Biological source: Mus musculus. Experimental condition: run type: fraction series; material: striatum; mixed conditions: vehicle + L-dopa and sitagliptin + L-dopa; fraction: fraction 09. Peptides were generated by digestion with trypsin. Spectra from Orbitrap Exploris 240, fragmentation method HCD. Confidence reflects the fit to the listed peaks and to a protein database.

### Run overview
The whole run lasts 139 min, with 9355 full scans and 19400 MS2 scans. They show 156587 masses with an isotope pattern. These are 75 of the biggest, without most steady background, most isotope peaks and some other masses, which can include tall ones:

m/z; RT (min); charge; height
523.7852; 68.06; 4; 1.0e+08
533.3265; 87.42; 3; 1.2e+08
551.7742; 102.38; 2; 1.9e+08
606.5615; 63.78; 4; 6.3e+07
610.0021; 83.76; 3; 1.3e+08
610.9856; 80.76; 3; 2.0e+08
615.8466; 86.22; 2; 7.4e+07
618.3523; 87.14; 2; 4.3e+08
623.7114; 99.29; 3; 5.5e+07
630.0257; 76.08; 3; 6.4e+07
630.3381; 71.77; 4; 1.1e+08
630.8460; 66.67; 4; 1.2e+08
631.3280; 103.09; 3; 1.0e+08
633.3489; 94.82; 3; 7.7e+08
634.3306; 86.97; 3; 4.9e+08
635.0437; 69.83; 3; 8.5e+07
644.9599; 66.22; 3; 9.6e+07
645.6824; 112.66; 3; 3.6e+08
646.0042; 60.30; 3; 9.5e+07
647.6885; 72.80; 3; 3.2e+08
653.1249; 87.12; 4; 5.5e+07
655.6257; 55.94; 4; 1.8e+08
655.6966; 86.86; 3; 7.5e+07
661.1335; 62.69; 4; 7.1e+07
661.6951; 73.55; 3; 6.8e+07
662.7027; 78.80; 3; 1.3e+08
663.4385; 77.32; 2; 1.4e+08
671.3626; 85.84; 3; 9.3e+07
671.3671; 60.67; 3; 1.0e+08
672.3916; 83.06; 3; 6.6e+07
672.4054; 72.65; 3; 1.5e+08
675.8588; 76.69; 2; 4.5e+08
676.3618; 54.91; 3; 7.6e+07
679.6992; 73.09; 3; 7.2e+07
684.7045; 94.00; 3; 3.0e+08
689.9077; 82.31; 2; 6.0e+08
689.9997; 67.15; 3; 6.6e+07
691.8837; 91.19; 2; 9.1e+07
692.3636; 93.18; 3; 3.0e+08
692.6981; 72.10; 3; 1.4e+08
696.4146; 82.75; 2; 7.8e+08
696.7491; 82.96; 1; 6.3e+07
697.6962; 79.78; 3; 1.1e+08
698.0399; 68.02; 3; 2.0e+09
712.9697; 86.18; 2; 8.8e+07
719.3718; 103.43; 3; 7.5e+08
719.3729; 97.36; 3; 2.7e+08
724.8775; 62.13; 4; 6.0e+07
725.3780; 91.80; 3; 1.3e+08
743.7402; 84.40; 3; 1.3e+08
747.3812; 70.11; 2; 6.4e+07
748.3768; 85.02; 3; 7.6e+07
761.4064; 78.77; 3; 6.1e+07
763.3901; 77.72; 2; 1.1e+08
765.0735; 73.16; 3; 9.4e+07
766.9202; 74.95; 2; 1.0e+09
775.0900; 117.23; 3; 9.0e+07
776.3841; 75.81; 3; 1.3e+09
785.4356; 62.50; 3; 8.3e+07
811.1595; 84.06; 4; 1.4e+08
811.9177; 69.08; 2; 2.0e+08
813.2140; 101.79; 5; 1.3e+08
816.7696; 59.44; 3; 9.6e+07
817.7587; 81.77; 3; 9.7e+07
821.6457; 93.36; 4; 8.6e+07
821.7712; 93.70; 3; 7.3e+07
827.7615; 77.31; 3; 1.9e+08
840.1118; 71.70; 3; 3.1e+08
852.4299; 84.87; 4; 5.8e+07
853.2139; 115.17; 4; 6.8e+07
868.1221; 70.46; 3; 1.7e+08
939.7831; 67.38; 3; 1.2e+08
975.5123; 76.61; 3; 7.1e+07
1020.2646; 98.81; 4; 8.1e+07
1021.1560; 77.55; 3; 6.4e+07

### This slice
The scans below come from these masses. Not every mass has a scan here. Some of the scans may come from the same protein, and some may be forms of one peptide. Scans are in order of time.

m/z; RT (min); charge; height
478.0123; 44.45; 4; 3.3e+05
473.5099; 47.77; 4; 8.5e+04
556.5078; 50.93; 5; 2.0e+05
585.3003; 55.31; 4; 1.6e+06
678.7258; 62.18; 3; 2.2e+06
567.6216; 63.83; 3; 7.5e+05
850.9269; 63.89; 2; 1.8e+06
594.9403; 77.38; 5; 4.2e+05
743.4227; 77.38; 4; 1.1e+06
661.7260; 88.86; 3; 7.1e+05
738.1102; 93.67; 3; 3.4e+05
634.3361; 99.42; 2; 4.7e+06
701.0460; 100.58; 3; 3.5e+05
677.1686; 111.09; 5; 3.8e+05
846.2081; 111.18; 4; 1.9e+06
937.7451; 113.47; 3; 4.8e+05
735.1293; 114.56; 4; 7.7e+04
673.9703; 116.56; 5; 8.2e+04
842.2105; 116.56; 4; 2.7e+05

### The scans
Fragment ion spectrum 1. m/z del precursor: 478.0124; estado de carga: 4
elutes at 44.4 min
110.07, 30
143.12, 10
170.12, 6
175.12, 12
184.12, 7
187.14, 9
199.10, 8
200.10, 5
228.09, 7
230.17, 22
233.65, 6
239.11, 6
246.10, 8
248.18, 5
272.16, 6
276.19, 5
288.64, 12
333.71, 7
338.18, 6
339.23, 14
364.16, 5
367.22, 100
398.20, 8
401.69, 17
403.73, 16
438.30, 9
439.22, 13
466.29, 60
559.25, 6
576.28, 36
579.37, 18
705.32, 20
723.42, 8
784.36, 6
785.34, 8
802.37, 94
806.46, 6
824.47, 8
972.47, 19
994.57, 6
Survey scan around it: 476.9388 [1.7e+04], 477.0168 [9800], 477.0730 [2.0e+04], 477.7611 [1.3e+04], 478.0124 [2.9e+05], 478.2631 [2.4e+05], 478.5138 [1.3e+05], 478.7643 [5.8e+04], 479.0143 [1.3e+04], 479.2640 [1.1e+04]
Peak annotations: 175.12 is y1 +R; 338.18 is y2 +Y; 439.22 is y3 +T; 576.28 is y4 +H; 288.64 is y4(2+); 705.32 is y5 +E; 802.37 is y6 +P; 401.69 is y6(2+); 972.47 is y8 +GI; 367.22 is b1 +[TMT6plex]-H; 184.12 is b1(2+); 466.29 is b2 +V; 233.65 is b2(2+); 579.37 is b3 +L; 333.71 is b4(2+) +S; 723.42 is b5 +G; 824.47 is b6 +T; 994.57 is b8 +LG; 559.25 is y4-NH3; 784.36 is y6-H2O; 785.34 is y6-NH3; 806.46 is b6-H2O; 403.73 is b6-H2O(2+); 339.23 is a1; 438.30 is a2; 228.09 is internal SGT-H2O; 239.11 is internal HT; 246.10 is internal SGT; 272.16 is internal GTL; 364.16 is internal PEH; 110.07 is imm. H; 230.17 is whole tag
Best hit: [TMT6plex]-HVLSGTLGIPEHTYR, secure, 99%
Protein: Thy-1 membrane glycoprotein (Thy1, P01831)

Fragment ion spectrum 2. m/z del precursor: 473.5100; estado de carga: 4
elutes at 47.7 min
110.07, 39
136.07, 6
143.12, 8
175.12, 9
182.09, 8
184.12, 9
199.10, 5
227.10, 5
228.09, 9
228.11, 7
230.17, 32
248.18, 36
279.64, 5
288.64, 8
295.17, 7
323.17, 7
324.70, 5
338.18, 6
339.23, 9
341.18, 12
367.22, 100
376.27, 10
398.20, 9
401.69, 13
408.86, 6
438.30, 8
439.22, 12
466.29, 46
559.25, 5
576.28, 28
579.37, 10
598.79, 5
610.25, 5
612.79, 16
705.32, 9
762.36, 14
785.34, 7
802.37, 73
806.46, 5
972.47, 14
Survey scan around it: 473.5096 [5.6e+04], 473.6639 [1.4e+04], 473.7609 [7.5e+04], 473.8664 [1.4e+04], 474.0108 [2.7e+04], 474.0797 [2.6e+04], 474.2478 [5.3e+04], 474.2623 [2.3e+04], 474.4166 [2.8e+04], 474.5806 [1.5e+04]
Relative to scan 1, this peptide measures about 18.01 Da lighter. Recurring here: that scan's y2, y3, y4, y4(2+), y5, y6, y6(2+) and y8. Moved by the same mass, divided by the ion's charge: that scan's b4(2+) to 324.70, b6 to 806.46.
Peak annotations: 175.12 is y1 +R; 338.18 is y2 +Y; 439.22 is y3 +T; 576.28 is y4 +H; 288.64 is y4(2+); 705.32 is y5 +E; 802.37 is y6 +P; 401.69 is y6(2+); 972.47 is y8 +GI; 367.22 is b1 +[TMT6plex]-H; 184.12 is b1(2+); 466.29 is b2 +V; 579.37 is b3 +L; 324.70 is b4(2+) +S[Dehydrated]; 806.46 is b6 +GT; 559.25 is y4-NH3; 279.64 is y4-H2O(2+); 785.34 is y6-NH3; 339.23 is a1; 438.30 is a2; 199.10 is internal PE-CO; 227.10 is internal PE; 228.09 is internal S[Dehydrated]GT; 341.18 is internal LS[Dehydrated]GT; 110.07 is imm. H; 136.07 is imm. Y; 230.17 is whole tag
Best hit: [TMT6plex]-HVLS[Dehydrated]GTLGIPEHTYR, favoured, 75% / [TMT6plex]-HVLSGT[Dehydrated]LGIPEHTYR, outside chance, 10%
Protein: Thy-1 membrane glycoprotein (Thy1, P01831)

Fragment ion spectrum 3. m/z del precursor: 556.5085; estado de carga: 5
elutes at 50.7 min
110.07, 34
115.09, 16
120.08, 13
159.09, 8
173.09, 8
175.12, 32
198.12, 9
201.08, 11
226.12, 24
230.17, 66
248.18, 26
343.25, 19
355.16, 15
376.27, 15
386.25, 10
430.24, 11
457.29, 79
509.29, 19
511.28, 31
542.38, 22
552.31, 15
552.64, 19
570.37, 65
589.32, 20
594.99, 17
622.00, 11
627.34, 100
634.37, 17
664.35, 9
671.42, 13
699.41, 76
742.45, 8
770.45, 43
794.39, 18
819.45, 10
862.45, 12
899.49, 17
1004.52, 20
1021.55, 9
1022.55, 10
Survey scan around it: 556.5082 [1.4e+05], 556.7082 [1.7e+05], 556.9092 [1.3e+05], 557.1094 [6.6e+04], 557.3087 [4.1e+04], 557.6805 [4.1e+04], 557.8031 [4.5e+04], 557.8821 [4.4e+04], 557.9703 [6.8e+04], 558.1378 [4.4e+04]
Peak annotations: 175.12 is y1 +R; 1021.55 is y9; 511.28 is y9(2+); 509.29 is y11(3+) +FK[TMT6plex]; 552.31 is y12(3+) +E; 594.99 is y13(3+) +Q; 627.34 is y14(3+) +P; 343.25 is b1 +[TMT6plex]-I; 457.29 is b2 +N; 570.37 is b3 +L; 699.41 is b4 +E; 770.45 is b5 +A; 899.49 is b6 +E; 794.39 is y7-NH3; 1004.52 is y9-NH3; 819.45 is y12-NH3(2+); 542.38 is a3; 671.42 is a4; 742.45 is a5; 173.09 is internal TA; 198.12 is internal PQ-CO; 201.08 is internal EA; 226.12 is internal PQ; 355.16 is internal EPQ; 634.37 is internal EFK[TMT6plex]; 110.07 is imm. H; 120.08 is imm. F; 230.17 is whole tag; 552.64 is y12(3+) iso1; 1022.55 is y9 iso1
Best hit: [TMT6plex]-INLEAEPQEFK[TMT6plex]PIGTAHNRR, secure, 99%
Protein: PDZ and LIM domain protein 3 (Pdlim3, O70209)

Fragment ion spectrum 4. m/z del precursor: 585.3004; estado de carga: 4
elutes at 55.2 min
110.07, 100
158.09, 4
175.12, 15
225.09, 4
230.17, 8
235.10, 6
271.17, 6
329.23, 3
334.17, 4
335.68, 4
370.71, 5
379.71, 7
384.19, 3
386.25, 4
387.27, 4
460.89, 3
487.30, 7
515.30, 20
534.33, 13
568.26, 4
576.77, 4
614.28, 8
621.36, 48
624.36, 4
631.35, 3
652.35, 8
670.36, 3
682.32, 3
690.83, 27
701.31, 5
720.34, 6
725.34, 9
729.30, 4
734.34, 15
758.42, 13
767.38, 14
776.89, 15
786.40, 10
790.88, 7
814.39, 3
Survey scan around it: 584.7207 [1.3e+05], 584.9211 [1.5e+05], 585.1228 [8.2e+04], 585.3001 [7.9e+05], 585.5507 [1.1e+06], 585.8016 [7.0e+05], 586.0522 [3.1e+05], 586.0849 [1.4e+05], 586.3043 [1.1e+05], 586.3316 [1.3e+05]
Peak annotations: 175.12 is y1 +R; 387.27 is y3 +VL; 534.33 is y4 +F; 621.36 is y5 +S; 758.42 is y6 +H; 379.71 is y6(2+); 786.40 is y14(2+); 329.23 is b1 +[TMT6plex]-V; 386.25 is b2 +G; 515.30 is b3 +E; 652.35 is b4 +H; 767.38 is b5 +N[Deamidated]; 384.19 is b5(2+); 576.77 is b9(2+); 690.83 is b11(2+) +LD; 460.89 is b11(3+); 734.34 is b12(2+) +S; 790.88 is b13(2+) +L; 158.09 is y1-NH3; 271.17 is y2-NH3; 370.71 is y6-H2O(2+); 568.26 is b9-NH3(2+); 682.32 is b11-NH3(2+); 725.34 is b12-H2O(2+); 487.30 is a3; 624.36 is a4; 225.09 is internal HS; 235.10 is internal SF; 334.17 is internal SFV; 110.07 is imm. H; 230.17 is whole tag
Best hit: [TMT6plex]-VGEHN[Deamidated]GGRDLDSLHSFVLR, secure, 99%
Protein: Thioredoxin domain-containing protein 5 (Txndc5, Q91W90)

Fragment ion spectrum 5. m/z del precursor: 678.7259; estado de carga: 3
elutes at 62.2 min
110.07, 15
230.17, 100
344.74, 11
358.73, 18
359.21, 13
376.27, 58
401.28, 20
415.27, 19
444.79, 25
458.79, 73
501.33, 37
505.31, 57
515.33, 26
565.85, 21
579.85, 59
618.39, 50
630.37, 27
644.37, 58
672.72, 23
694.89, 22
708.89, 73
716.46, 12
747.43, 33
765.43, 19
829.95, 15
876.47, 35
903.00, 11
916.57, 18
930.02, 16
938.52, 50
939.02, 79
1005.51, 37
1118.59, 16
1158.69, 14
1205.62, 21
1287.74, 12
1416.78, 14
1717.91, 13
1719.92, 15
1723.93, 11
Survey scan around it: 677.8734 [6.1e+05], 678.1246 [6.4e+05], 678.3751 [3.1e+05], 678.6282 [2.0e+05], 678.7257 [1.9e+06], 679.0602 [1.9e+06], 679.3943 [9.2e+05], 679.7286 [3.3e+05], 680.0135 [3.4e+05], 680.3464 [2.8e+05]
Peak annotations: 376.27 is y1 +K[TMT6plex]; 505.31 is y2 +E; 618.39 is y3 +L; 747.43 is y4 +E; 876.47 is y5 +E; 1005.51 is y6 +E; 1118.59 is y7 +I; 1205.62 is y8 +S; 359.21 is b1 +[TMT6plex]-E; 716.46 is b2 +K[TMT6plex]; 358.73 is b2(2+); 415.27 is b3(2+) +L; 916.57 is b4 +S; 458.79 is b4(2+); 515.33 is b5(2+) +I; 1158.69 is b6 +E; 579.85 is b6(2+); 1287.74 is b7 +E; 644.37 is b7(2+); 1416.78 is b8 +E; 708.89 is b8(2+); 765.43 is b9(2+) +L; 829.95 is b10(2+) +E; 672.72 is precursor-H2O(3+); 230.17 is whole tag
Best hit: [TMT6plex]-EK[TMT6plex]LSIEEELEK[TMT6plex], secure, 99%
Protein: BTB/POZ domain-containing protein KCTD16 (Kctd16, Q5DTY9)

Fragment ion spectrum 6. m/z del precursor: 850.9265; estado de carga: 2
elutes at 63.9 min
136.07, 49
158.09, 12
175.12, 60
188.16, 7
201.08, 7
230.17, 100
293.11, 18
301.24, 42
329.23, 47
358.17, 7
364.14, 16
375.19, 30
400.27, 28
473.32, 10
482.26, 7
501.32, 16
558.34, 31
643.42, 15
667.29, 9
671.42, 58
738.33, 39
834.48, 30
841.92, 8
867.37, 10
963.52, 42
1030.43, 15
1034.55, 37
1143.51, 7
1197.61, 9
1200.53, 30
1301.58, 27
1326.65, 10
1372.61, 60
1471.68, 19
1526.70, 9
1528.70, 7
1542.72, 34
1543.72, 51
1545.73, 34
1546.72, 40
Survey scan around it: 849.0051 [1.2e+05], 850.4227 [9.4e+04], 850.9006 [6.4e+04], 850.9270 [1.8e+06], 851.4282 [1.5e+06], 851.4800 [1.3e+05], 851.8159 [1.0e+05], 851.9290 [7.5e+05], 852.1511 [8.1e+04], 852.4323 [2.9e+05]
Peak annotations: 175.12 is y1 +R; 375.19 is y3 +AE; 667.29 is y5 +YE; 738.33 is y6 +A; 867.37 is y7 +E; 1030.43 is y8 +Y; 1143.51 is y9 +L; 1200.53 is y10 +G; 1301.58 is y11 +T; 1372.61 is y12 +A; 329.23 is b1 +[TMT6plex]-V; 400.27 is b2 +A; 501.32 is b3 +T; 558.34 is b4 +G; 671.42 is b5 +L; 834.48 is b6 +Y; 963.52 is b7 +E; 1034.55 is b8 +A; 1197.61 is b9 +Y; 1326.65 is b10 +E; 158.09 is y1-NH3; 358.17 is y3-NH3; 301.24 is a1; 473.32 is a3; 643.42 is a5; 841.92 is precursor-H2O(2+); 201.08 is internal EA; 293.11 is internal YE; 364.14 is internal YEA; 136.07 is imm. Y; 230.17 is whole tag
Best hit: [TMT6plex]-VATGLYEAYEAER, secure, 99%
Protein: Coiled-coil domain-containing protein 177 (Ccdc177, Q3UHB8)

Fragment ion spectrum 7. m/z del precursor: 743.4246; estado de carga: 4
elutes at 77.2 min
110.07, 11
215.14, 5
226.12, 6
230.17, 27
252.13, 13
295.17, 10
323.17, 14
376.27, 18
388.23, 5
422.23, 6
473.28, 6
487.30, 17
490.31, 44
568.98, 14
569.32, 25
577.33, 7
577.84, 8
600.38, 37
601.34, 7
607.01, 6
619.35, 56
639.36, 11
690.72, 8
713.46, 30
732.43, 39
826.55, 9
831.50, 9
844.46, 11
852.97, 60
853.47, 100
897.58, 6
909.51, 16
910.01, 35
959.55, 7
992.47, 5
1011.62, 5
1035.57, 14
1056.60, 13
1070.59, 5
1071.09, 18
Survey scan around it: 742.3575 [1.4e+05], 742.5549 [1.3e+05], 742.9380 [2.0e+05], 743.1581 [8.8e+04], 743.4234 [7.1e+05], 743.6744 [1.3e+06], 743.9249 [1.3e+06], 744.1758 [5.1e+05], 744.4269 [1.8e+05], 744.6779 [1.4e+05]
Peak annotations: 376.27 is y1 +K[TMT6plex]; 490.31 is y2 +N; 619.35 is y3 +E; 732.43 is y4 +L; 831.50 is y5 +V; 959.55 is y7 +GA; 1056.60 is y8 +P; 577.33 is y9(2+) +P; 388.23 is b2 +[TMT6plex]-GT; 487.30 is b3 +V; 600.38 is b4 +I; 713.46 is b5 +I; 826.55 is b6 +I; 897.58 is b7 +A; 1011.62 is b8 +N; 852.97 is b14(2+); 568.98 is b14(3+); 909.51 is b15(2+) +I; 1070.59 is b19(2+); 473.28 is y2-NH3; 601.34 is y3-H2O; 844.46 is b14-NH3(2+); 226.12 is internal PGA; 252.13 is internal PPG; 323.17 is internal PPGA; 422.23 is internal PPGAV; 110.07 is imm. H; 230.17 is whole tag; 569.32 is b14(3+) iso1; 577.84 is y9(2+) iso1; 853.47 is b14(2+) iso1
Best hit: [TMT6plex]-GTVIIIANHGDRIDIPPGAVLENK[TMT6plex], secure, 99%
Protein: UTP--glucose-1-phosphate uridylyltransferase (Ugp2, Q91ZJ5)

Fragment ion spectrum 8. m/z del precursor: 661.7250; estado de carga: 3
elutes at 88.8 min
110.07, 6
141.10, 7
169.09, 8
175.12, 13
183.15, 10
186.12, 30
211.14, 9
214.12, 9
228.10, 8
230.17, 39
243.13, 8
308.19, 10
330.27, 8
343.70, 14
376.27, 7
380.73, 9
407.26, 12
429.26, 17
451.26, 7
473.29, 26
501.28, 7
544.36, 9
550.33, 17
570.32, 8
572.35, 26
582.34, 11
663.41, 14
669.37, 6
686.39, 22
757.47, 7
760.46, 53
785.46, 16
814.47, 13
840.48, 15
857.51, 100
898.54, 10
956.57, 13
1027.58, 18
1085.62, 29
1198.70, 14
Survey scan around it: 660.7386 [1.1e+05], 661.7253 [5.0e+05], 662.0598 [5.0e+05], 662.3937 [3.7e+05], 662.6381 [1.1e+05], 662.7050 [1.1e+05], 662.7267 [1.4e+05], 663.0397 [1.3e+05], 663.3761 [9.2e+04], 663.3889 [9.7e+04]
Peak annotations: 175.12 is y1 +R; 451.26 is y3 +YL; 550.33 is y4 +V; 663.41 is y5 +I; 760.46 is y6 +P; 380.73 is y6(2+); 857.51 is y7 +P; 429.26 is y7(2+); 956.57 is y8 +V; 1085.62 is y9 +E; 1198.70 is y10 +L; 214.12 is b2 +NV; 686.39 is b4 +DK[TMT6plex]; 343.70 is b4(2+); 785.46 is b5 +V; 898.54 is b6 +L; 1027.58 is b7 +E; 840.48 is y7-NH3; 669.37 is b4-NH3; 186.12 is a2; 757.47 is a5; 183.15 is internal PI-CO; 211.14 is internal PI; 243.13 is internal LE; 308.19 is internal PPI; 407.26 is internal VPPI; 473.29 is internal DK[TMT6plex]; 570.32 is internal PPIVY; 572.35 is internal VDK[TMT6plex]; 230.17 is whole tag
Best hit: NVDK[TMT6plex]VLEVPPIVYLR, secure, 99%
Protein: Cytosolic acyl coenzyme A thioester hydrolase (Acot7, Q91V12)

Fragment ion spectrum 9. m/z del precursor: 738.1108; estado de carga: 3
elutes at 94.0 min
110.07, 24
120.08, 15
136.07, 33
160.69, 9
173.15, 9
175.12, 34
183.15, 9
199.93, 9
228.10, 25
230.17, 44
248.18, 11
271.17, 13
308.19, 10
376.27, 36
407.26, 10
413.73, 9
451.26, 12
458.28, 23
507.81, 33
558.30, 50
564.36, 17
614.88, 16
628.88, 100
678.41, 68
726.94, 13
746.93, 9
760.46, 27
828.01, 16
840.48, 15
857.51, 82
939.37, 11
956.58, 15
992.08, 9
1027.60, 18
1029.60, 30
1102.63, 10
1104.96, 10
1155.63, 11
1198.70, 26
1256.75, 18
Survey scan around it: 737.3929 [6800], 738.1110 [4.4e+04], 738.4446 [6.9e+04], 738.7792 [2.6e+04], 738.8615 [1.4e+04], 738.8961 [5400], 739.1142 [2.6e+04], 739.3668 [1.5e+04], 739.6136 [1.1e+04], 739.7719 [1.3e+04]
Against scan 8, the neutral mass is about 229.16 Da heavier. The peaks in common include scan 8's y1, y3, y6, y7, y8 and y10. Shifted by that mass, divided by the ion's charge: that scan's b4(2+) to 458.28, b7 to 1256.75.
Peak annotations: 175.12 is y1 +R; 451.26 is y3 +YL; 760.46 is y6 +PIV; 857.51 is y7 +P; 956.58 is y8 +V; 1198.70 is y10 +LE; 828.01 is y12(2+) +K[TMT6plex]V; 558.30 is b3 +[TMT6plex]-NVD; 458.28 is b4(2+) +K[TMT6plex]; 507.81 is b5(2+) +V; 564.36 is b6(2+) +L; 1256.75 is b7 +E; 628.88 is b7(2+); 678.41 is b8(2+) +V; 726.94 is b9(2+) +P; 271.17 is y2-NH3; 840.48 is y7-NH3; 308.19 is internal PPI; 407.26 is internal VPPI; 136.07 is imm. Y; 230.17 is whole tag
Best hit: [TMT6plex]-NVDK[TMT6plex]VLEVPPIVYLR, secure, 99%
Protein: Cytosolic acyl coenzyme A thioester hydrolase (Acot7, Q91V12)

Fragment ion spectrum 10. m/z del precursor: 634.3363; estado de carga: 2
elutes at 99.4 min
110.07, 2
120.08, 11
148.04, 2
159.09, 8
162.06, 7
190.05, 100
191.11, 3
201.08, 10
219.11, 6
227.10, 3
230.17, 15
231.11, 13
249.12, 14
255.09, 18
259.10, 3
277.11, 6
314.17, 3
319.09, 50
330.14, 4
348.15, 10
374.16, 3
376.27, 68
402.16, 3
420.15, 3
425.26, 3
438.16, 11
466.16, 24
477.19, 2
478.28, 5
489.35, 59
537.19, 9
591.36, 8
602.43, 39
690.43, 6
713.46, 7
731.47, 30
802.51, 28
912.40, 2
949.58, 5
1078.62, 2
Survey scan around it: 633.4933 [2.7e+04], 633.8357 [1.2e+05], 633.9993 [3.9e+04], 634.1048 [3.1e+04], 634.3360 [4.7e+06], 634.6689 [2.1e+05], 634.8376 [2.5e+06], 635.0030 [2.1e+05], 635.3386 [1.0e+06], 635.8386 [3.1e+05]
Peak annotations: 376.27 is y1 +K[TMT6plex]; 489.35 is y2 +I; 602.43 is y3 +L; 731.47 is y4 +E; 802.51 is y5 +A; 949.58 is y6 +F; 1078.62 is y7 +E; 190.05 is b1 +[Acetyl]-M[Oxidation]; 319.09 is b2 +E; 466.16 is b3 +F; 537.19 is b4 +A; 713.46 is y4-H2O; 255.09 is b2-CH4SO; 402.16 is b3-CH4SO; 162.06 is a1; 438.16 is a3; 191.11 is internal FA-CO; 201.08 is internal AE; 219.11 is internal FA; 249.12 is internal EF-CO; 259.10 is internal EF-H2O; 277.11 is internal EF; 314.17 is internal AEL; 330.14 is internal EFA-H2O; 348.15 is internal EFA; 477.19 is internal EFAE; 120.08 is imm. F; 230.17 is whole tag
Best hit: [Acetyl]-M[Oxidation]EFAELIK[TMT6plex], secure, 99%
Protein: Myotubularin-related protein 9 (Mtmr9, Q9Z2D0)

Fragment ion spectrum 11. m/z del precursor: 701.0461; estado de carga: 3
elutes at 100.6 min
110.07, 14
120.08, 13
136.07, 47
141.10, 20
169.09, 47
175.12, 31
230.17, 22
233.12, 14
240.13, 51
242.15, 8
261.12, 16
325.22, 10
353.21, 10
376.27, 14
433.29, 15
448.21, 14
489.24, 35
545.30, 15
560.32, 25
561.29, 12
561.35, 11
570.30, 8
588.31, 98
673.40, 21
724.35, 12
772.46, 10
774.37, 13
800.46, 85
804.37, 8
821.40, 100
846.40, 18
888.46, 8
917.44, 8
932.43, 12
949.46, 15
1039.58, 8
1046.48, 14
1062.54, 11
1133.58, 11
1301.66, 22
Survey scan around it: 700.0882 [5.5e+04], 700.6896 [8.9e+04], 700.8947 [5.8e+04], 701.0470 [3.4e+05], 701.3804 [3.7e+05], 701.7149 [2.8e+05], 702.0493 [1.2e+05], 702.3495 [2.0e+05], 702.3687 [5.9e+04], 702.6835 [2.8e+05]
Peak annotations: 175.12 is y1 +R; 448.21 is y4 +GTD; 561.29 is y5 +L; 724.35 is y6 +Y; 821.40 is y7 +P; 949.46 is y8 +Q; 1062.54 is y9 +L; 1133.58 is y10 +A; 1301.66 is y12 +PA; 489.24 is b3 +[TMT6plex]-DGS; 588.31 is b4 +V; 800.46 is b6 +LV; 1039.58 is b9 +PAA; 804.37 is y7-NH3; 932.43 is y8-NH3; 570.30 is b4-H2O; 560.32 is a4; 772.46 is a6; 141.10 is internal PA-CO; 169.09 is internal PA; 233.12 is internal PY-CO; 240.13 is internal PAA; 242.15 is internal LQ; 261.12 is internal PY; 353.21 is internal PAAL; 136.07 is imm. Y; 230.17 is whole tag
Best hit: [TMT6plex]-DGSVLVPAALQPYLGTDR, secure, 99%
Protein: Serine--tRNA ligase, mitochondrial (Sars2, Q9JJL8)

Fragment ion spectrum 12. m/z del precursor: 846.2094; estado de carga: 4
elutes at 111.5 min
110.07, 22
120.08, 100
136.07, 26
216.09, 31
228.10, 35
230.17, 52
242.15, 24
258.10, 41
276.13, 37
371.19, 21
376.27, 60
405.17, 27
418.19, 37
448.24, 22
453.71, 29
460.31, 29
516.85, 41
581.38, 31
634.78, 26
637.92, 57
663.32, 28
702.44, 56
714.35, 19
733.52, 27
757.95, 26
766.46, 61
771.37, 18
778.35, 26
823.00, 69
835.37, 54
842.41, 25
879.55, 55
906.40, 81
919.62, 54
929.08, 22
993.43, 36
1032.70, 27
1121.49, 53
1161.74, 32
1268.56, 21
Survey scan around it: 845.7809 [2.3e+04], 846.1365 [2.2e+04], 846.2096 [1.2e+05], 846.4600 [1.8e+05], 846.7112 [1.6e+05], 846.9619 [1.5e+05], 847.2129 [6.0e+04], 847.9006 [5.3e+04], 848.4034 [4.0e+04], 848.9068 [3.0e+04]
Peak annotations: 376.27 is y1 +K[TMT6plex]; 733.52 is y2 +K[TMT6plex]; 919.62 is y4 +SV; 460.31 is y4(2+); 1032.70 is y5 +L; 516.85 is y5(2+); 1161.74 is y6 +E; 581.38 is y6(2+); 637.92 is y7(2+) +L; 702.44 is y8(2+) +E; 766.46 is y9(2+) +Q; 823.00 is y10(2+) +L; 879.55 is y11(2+) +I; 929.08 is y12(2+) +V; 448.24 is b2 +[TMT6plex]-AM[Oxidation]; 663.32 is b4 +SQ; 778.35 is b5 +D; 835.37 is b6 +G; 906.40 is b7 +A; 993.43 is b8 +S; 1121.49 is b9 +Q; 1268.56 is b10 +F; 757.95 is y9-NH3(2+); 714.35 is b5-CH4SO; 771.37 is b6-CH4SO; 842.41 is b7-CH4SO; 216.09 is internal SQ; 242.15 is internal LQ; 258.10 is internal QE; 276.13 is internal QF; 371.19 is internal LQE; 405.17 is internal FQE; 120.08 is imm. F; 230.17 is whole tag
Best hit: [TMT6plex]-AM[Oxidation]SQDGASQFQEVILQELELSVK[TMT6plex]K[TMT6plex], secure, 99%
Protein: UTP--glucose-1-phosphate uridylyltransferase (Ugp2, Q91ZJ5)

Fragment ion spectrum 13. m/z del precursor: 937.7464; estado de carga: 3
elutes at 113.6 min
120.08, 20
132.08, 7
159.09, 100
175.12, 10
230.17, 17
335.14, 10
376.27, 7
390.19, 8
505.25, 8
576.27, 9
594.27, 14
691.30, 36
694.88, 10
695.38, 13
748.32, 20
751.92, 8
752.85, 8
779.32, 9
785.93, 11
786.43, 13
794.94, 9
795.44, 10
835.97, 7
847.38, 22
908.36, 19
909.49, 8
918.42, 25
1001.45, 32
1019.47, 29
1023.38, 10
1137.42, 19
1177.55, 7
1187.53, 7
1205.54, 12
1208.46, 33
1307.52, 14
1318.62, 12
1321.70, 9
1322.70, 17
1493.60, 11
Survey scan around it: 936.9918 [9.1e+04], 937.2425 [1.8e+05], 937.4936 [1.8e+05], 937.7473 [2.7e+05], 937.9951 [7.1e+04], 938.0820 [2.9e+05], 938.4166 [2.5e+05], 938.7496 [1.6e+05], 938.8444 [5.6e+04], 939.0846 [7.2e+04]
Peak annotations: 175.12 is y1 +R; 335.14 is y2 +C[Carbamidomethyl]; 505.25 is y4 +GI; 779.32 is y6 +NC[Carbamidomethyl]; 908.36 is y7 +E; 1023.38 is y8 +D; 1137.42 is y9 +N; 1208.46 is y10 +A; 1307.52 is y11 +V; 1493.60 is y12 +W; 390.19 is b1 +[TMT6plex]-C[Carbamidomethyl]; 576.27 is b2 +W; 691.30 is b3 +N[Deamidated]; 748.32 is b4 +G; 847.38 is b5 +V; 918.42 is b6 +A; 1019.47 is b7 +T; 1205.54 is b8 +W; 1318.62 is b9 +L; 1001.45 is b7-H2O; 1187.53 is b8-H2O; 1177.55 is a8; 159.09 is imm. W; 230.17 is whole tag
Best hit: [TMT6plex]-C[Carbamidomethyl]WN[Deamidated]GVATWLWVANDENC[Carbamidomethyl]GIC[Carbamidomethyl]R, secure, 99%
Protein: Anaphase-promoting complex subunit 11 (Anapc11, Q9CPX9)

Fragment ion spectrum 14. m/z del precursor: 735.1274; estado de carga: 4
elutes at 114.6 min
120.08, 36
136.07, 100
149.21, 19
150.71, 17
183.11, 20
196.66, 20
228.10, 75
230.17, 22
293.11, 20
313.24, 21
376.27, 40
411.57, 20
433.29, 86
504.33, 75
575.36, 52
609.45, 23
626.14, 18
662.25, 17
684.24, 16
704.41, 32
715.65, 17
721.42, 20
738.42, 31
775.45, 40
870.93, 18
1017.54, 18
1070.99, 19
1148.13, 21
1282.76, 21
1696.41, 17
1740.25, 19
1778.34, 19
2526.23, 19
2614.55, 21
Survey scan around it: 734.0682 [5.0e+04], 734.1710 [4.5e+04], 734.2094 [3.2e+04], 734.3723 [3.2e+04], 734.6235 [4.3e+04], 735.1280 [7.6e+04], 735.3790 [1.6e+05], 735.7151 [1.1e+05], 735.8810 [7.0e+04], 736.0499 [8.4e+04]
Peak annotations: 376.27 is y1 +K[TMT6plex]; 433.29 is y2 +G; 504.33 is y3 +A; 575.36 is y4 +A; 738.42 is y5 +Y; 704.41 is b4; 775.45 is b5 +A; 293.11 is internal YE; 120.08 is imm. F; 136.07 is imm. Y; 230.17 is whole tag
Best hit: [TMT6plex]-LM[Oxidation]TIAYESGVNLFDTAEVYAAGK[TMT6plex], probable, 90%
Protein: Voltage-gated potassium channel subunit beta-1 (Kcnab1, P63143)

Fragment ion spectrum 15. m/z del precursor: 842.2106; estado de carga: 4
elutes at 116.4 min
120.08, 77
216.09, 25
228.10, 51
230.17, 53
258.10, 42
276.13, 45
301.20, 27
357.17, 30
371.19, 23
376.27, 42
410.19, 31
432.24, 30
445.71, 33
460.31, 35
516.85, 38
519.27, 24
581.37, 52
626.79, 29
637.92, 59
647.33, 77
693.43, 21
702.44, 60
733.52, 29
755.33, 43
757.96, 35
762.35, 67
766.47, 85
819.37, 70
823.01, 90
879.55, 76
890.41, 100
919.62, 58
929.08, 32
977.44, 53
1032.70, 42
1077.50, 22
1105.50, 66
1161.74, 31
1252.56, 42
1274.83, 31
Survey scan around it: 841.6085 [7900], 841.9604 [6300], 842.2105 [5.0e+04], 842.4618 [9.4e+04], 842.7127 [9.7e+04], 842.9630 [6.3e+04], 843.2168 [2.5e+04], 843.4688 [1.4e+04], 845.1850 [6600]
Relative to scan 12, the neutral mass is about 16.00 Da lighter. The peaks in common include that scan's y6, y6(2+), y7(2+), y8(2+), y9(2+), y10(2+), y11(2+) and y12(2+). Moved by the same mass: that scan's b2 to 432.24, b4 to 647.33, b5 to 762.35, b6 to 819.37, b7 to 890.41.
Peak annotations: 376.27 is y1 +K[TMT6plex]; 733.52 is y2 +K[TMT6plex]; 919.62 is y4 +SV; 460.31 is y4(2+); 1032.70 is y5 +L; 516.85 is y5(2+); 1161.74 is y6 +E; 581.37 is y6(2+); 1274.83 is y7 +L; 637.92 is y7(2+); 702.44 is y8(2+) +E; 766.47 is y9(2+) +Q; 823.01 is y10(2+) +L; 879.55 is y11(2+) +I; 929.08 is y12(2+) +V; 301.20 is b1 +[TMT6plex]-A; 432.24 is b2 +M; 519.27 is b3 +S; 647.33 is b4 +Q; 762.35 is b5 +D; 819.37 is b6 +G; 890.41 is b7 +A; 977.44 is b8 +S; 1105.50 is b9 +Q; 1252.56 is b10 +F; 693.43 is y8-H2O(2+); 757.96 is y9-NH3(2+); 1077.50 is a9; 216.09 is internal SQ; 258.10 is internal QE; 276.13 is internal QF; 357.17 is internal QEV; 371.19 is internal LQE; 120.08 is imm. F; 230.17 is whole tag
Best hit: [TMT6plex]-AMSQDGASQFQEVILQELELSVK[TMT6plex]K[TMT6plex], secure, 99%
Protein: UTP--glucose-1-phosphate uridylyltransferase (Ugp2, Q91ZJ5)

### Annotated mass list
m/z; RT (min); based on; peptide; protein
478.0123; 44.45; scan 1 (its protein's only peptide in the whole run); [TMT6plex]-HVLSGTLGIPEHTYR; Thy1 (rests on one peptide)
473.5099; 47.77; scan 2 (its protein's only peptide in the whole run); [TMT6plex]-HVLS[Dehydrated]GTLGIPEHTYR (site uncertain); Thy1 (rests on one peptide)
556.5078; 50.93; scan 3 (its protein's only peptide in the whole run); [TMT6plex]-INLEAEPQEFK[TMT6plex]PIGTAHNRR; Pdlim3 (rests on one peptide)
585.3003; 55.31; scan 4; [TMT6plex]-VGEHN[Deamidated]GGRDLDSLHSFVLR; Txndc5
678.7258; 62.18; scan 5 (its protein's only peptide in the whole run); [TMT6plex]-EK[TMT6plex]LSIEEELEK[TMT6plex]; Kctd16 (rests on one peptide)
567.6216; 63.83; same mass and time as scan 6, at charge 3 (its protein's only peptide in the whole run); [TMT6plex]-VATGLYEAYEAER; Ccdc177 (rests on one peptide)
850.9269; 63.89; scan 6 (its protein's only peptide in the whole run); [TMT6plex]-VATGLYEAYEAER; Ccdc177 (rests on one peptide)
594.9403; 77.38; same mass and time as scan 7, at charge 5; [TMT6plex]-GTVIIIANHGDRIDIPPGAVLENK[TMT6plex]; Ugp2
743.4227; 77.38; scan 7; [TMT6plex]-GTVIIIANHGDRIDIPPGAVLENK[TMT6plex]; Ugp2
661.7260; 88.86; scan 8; NVDK[TMT6plex]VLEVPPIVYLR; Acot7
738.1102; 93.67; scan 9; [TMT6plex]-NVDK[TMT6plex]VLEVPPIVYLR; Acot7
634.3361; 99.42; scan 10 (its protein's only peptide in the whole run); [Acetyl]-M[Oxidation]EFAELIK[TMT6plex]; Mtmr9 (rests on one peptide)
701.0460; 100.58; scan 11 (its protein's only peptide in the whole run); [TMT6plex]-DGSVLVPAALQPYLGTDR; Sars2 (rests on one peptide)
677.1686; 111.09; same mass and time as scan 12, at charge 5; [TMT6plex]-AM[Oxidation]SQDGASQFQEVILQELELSVK[TMT6plex]K[TMT6plex]; Ugp2
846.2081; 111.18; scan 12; [TMT6plex]-AM[Oxidation]SQDGASQFQEVILQELELSVK[TMT6plex]K[TMT6plex]; Ugp2
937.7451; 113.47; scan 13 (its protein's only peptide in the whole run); [TMT6plex]-C[Carbamidomethyl]WN[Deamidated]GVATWLWVANDENC[Carbamidomethyl]GIC[Carbamidomethyl]R; Anapc11 (rests on one peptide)
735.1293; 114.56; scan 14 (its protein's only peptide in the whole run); [TMT6plex]-LM[Oxidation]TIAYESGVNLFDTAEVYAAGK[TMT6plex]; Kcnab1 (rests on one peptide)
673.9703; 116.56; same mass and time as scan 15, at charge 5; [TMT6plex]-AMSQDGASQFQEVILQELELSVK[TMT6plex]K[TMT6plex]; Ugp2
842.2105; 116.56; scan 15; [TMT6plex]-AMSQDGASQFQEVILQELELSVK[TMT6plex]K[TMT6plex]; Ugp2

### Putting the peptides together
- Scans 7, 12 and 15: 2 peptides of UTP--glucose-1-phosphate uridylyltransferase (Ugp2, Q91ZJ5). These scans cover residues 11-34 and 474-497 of its 508 residues.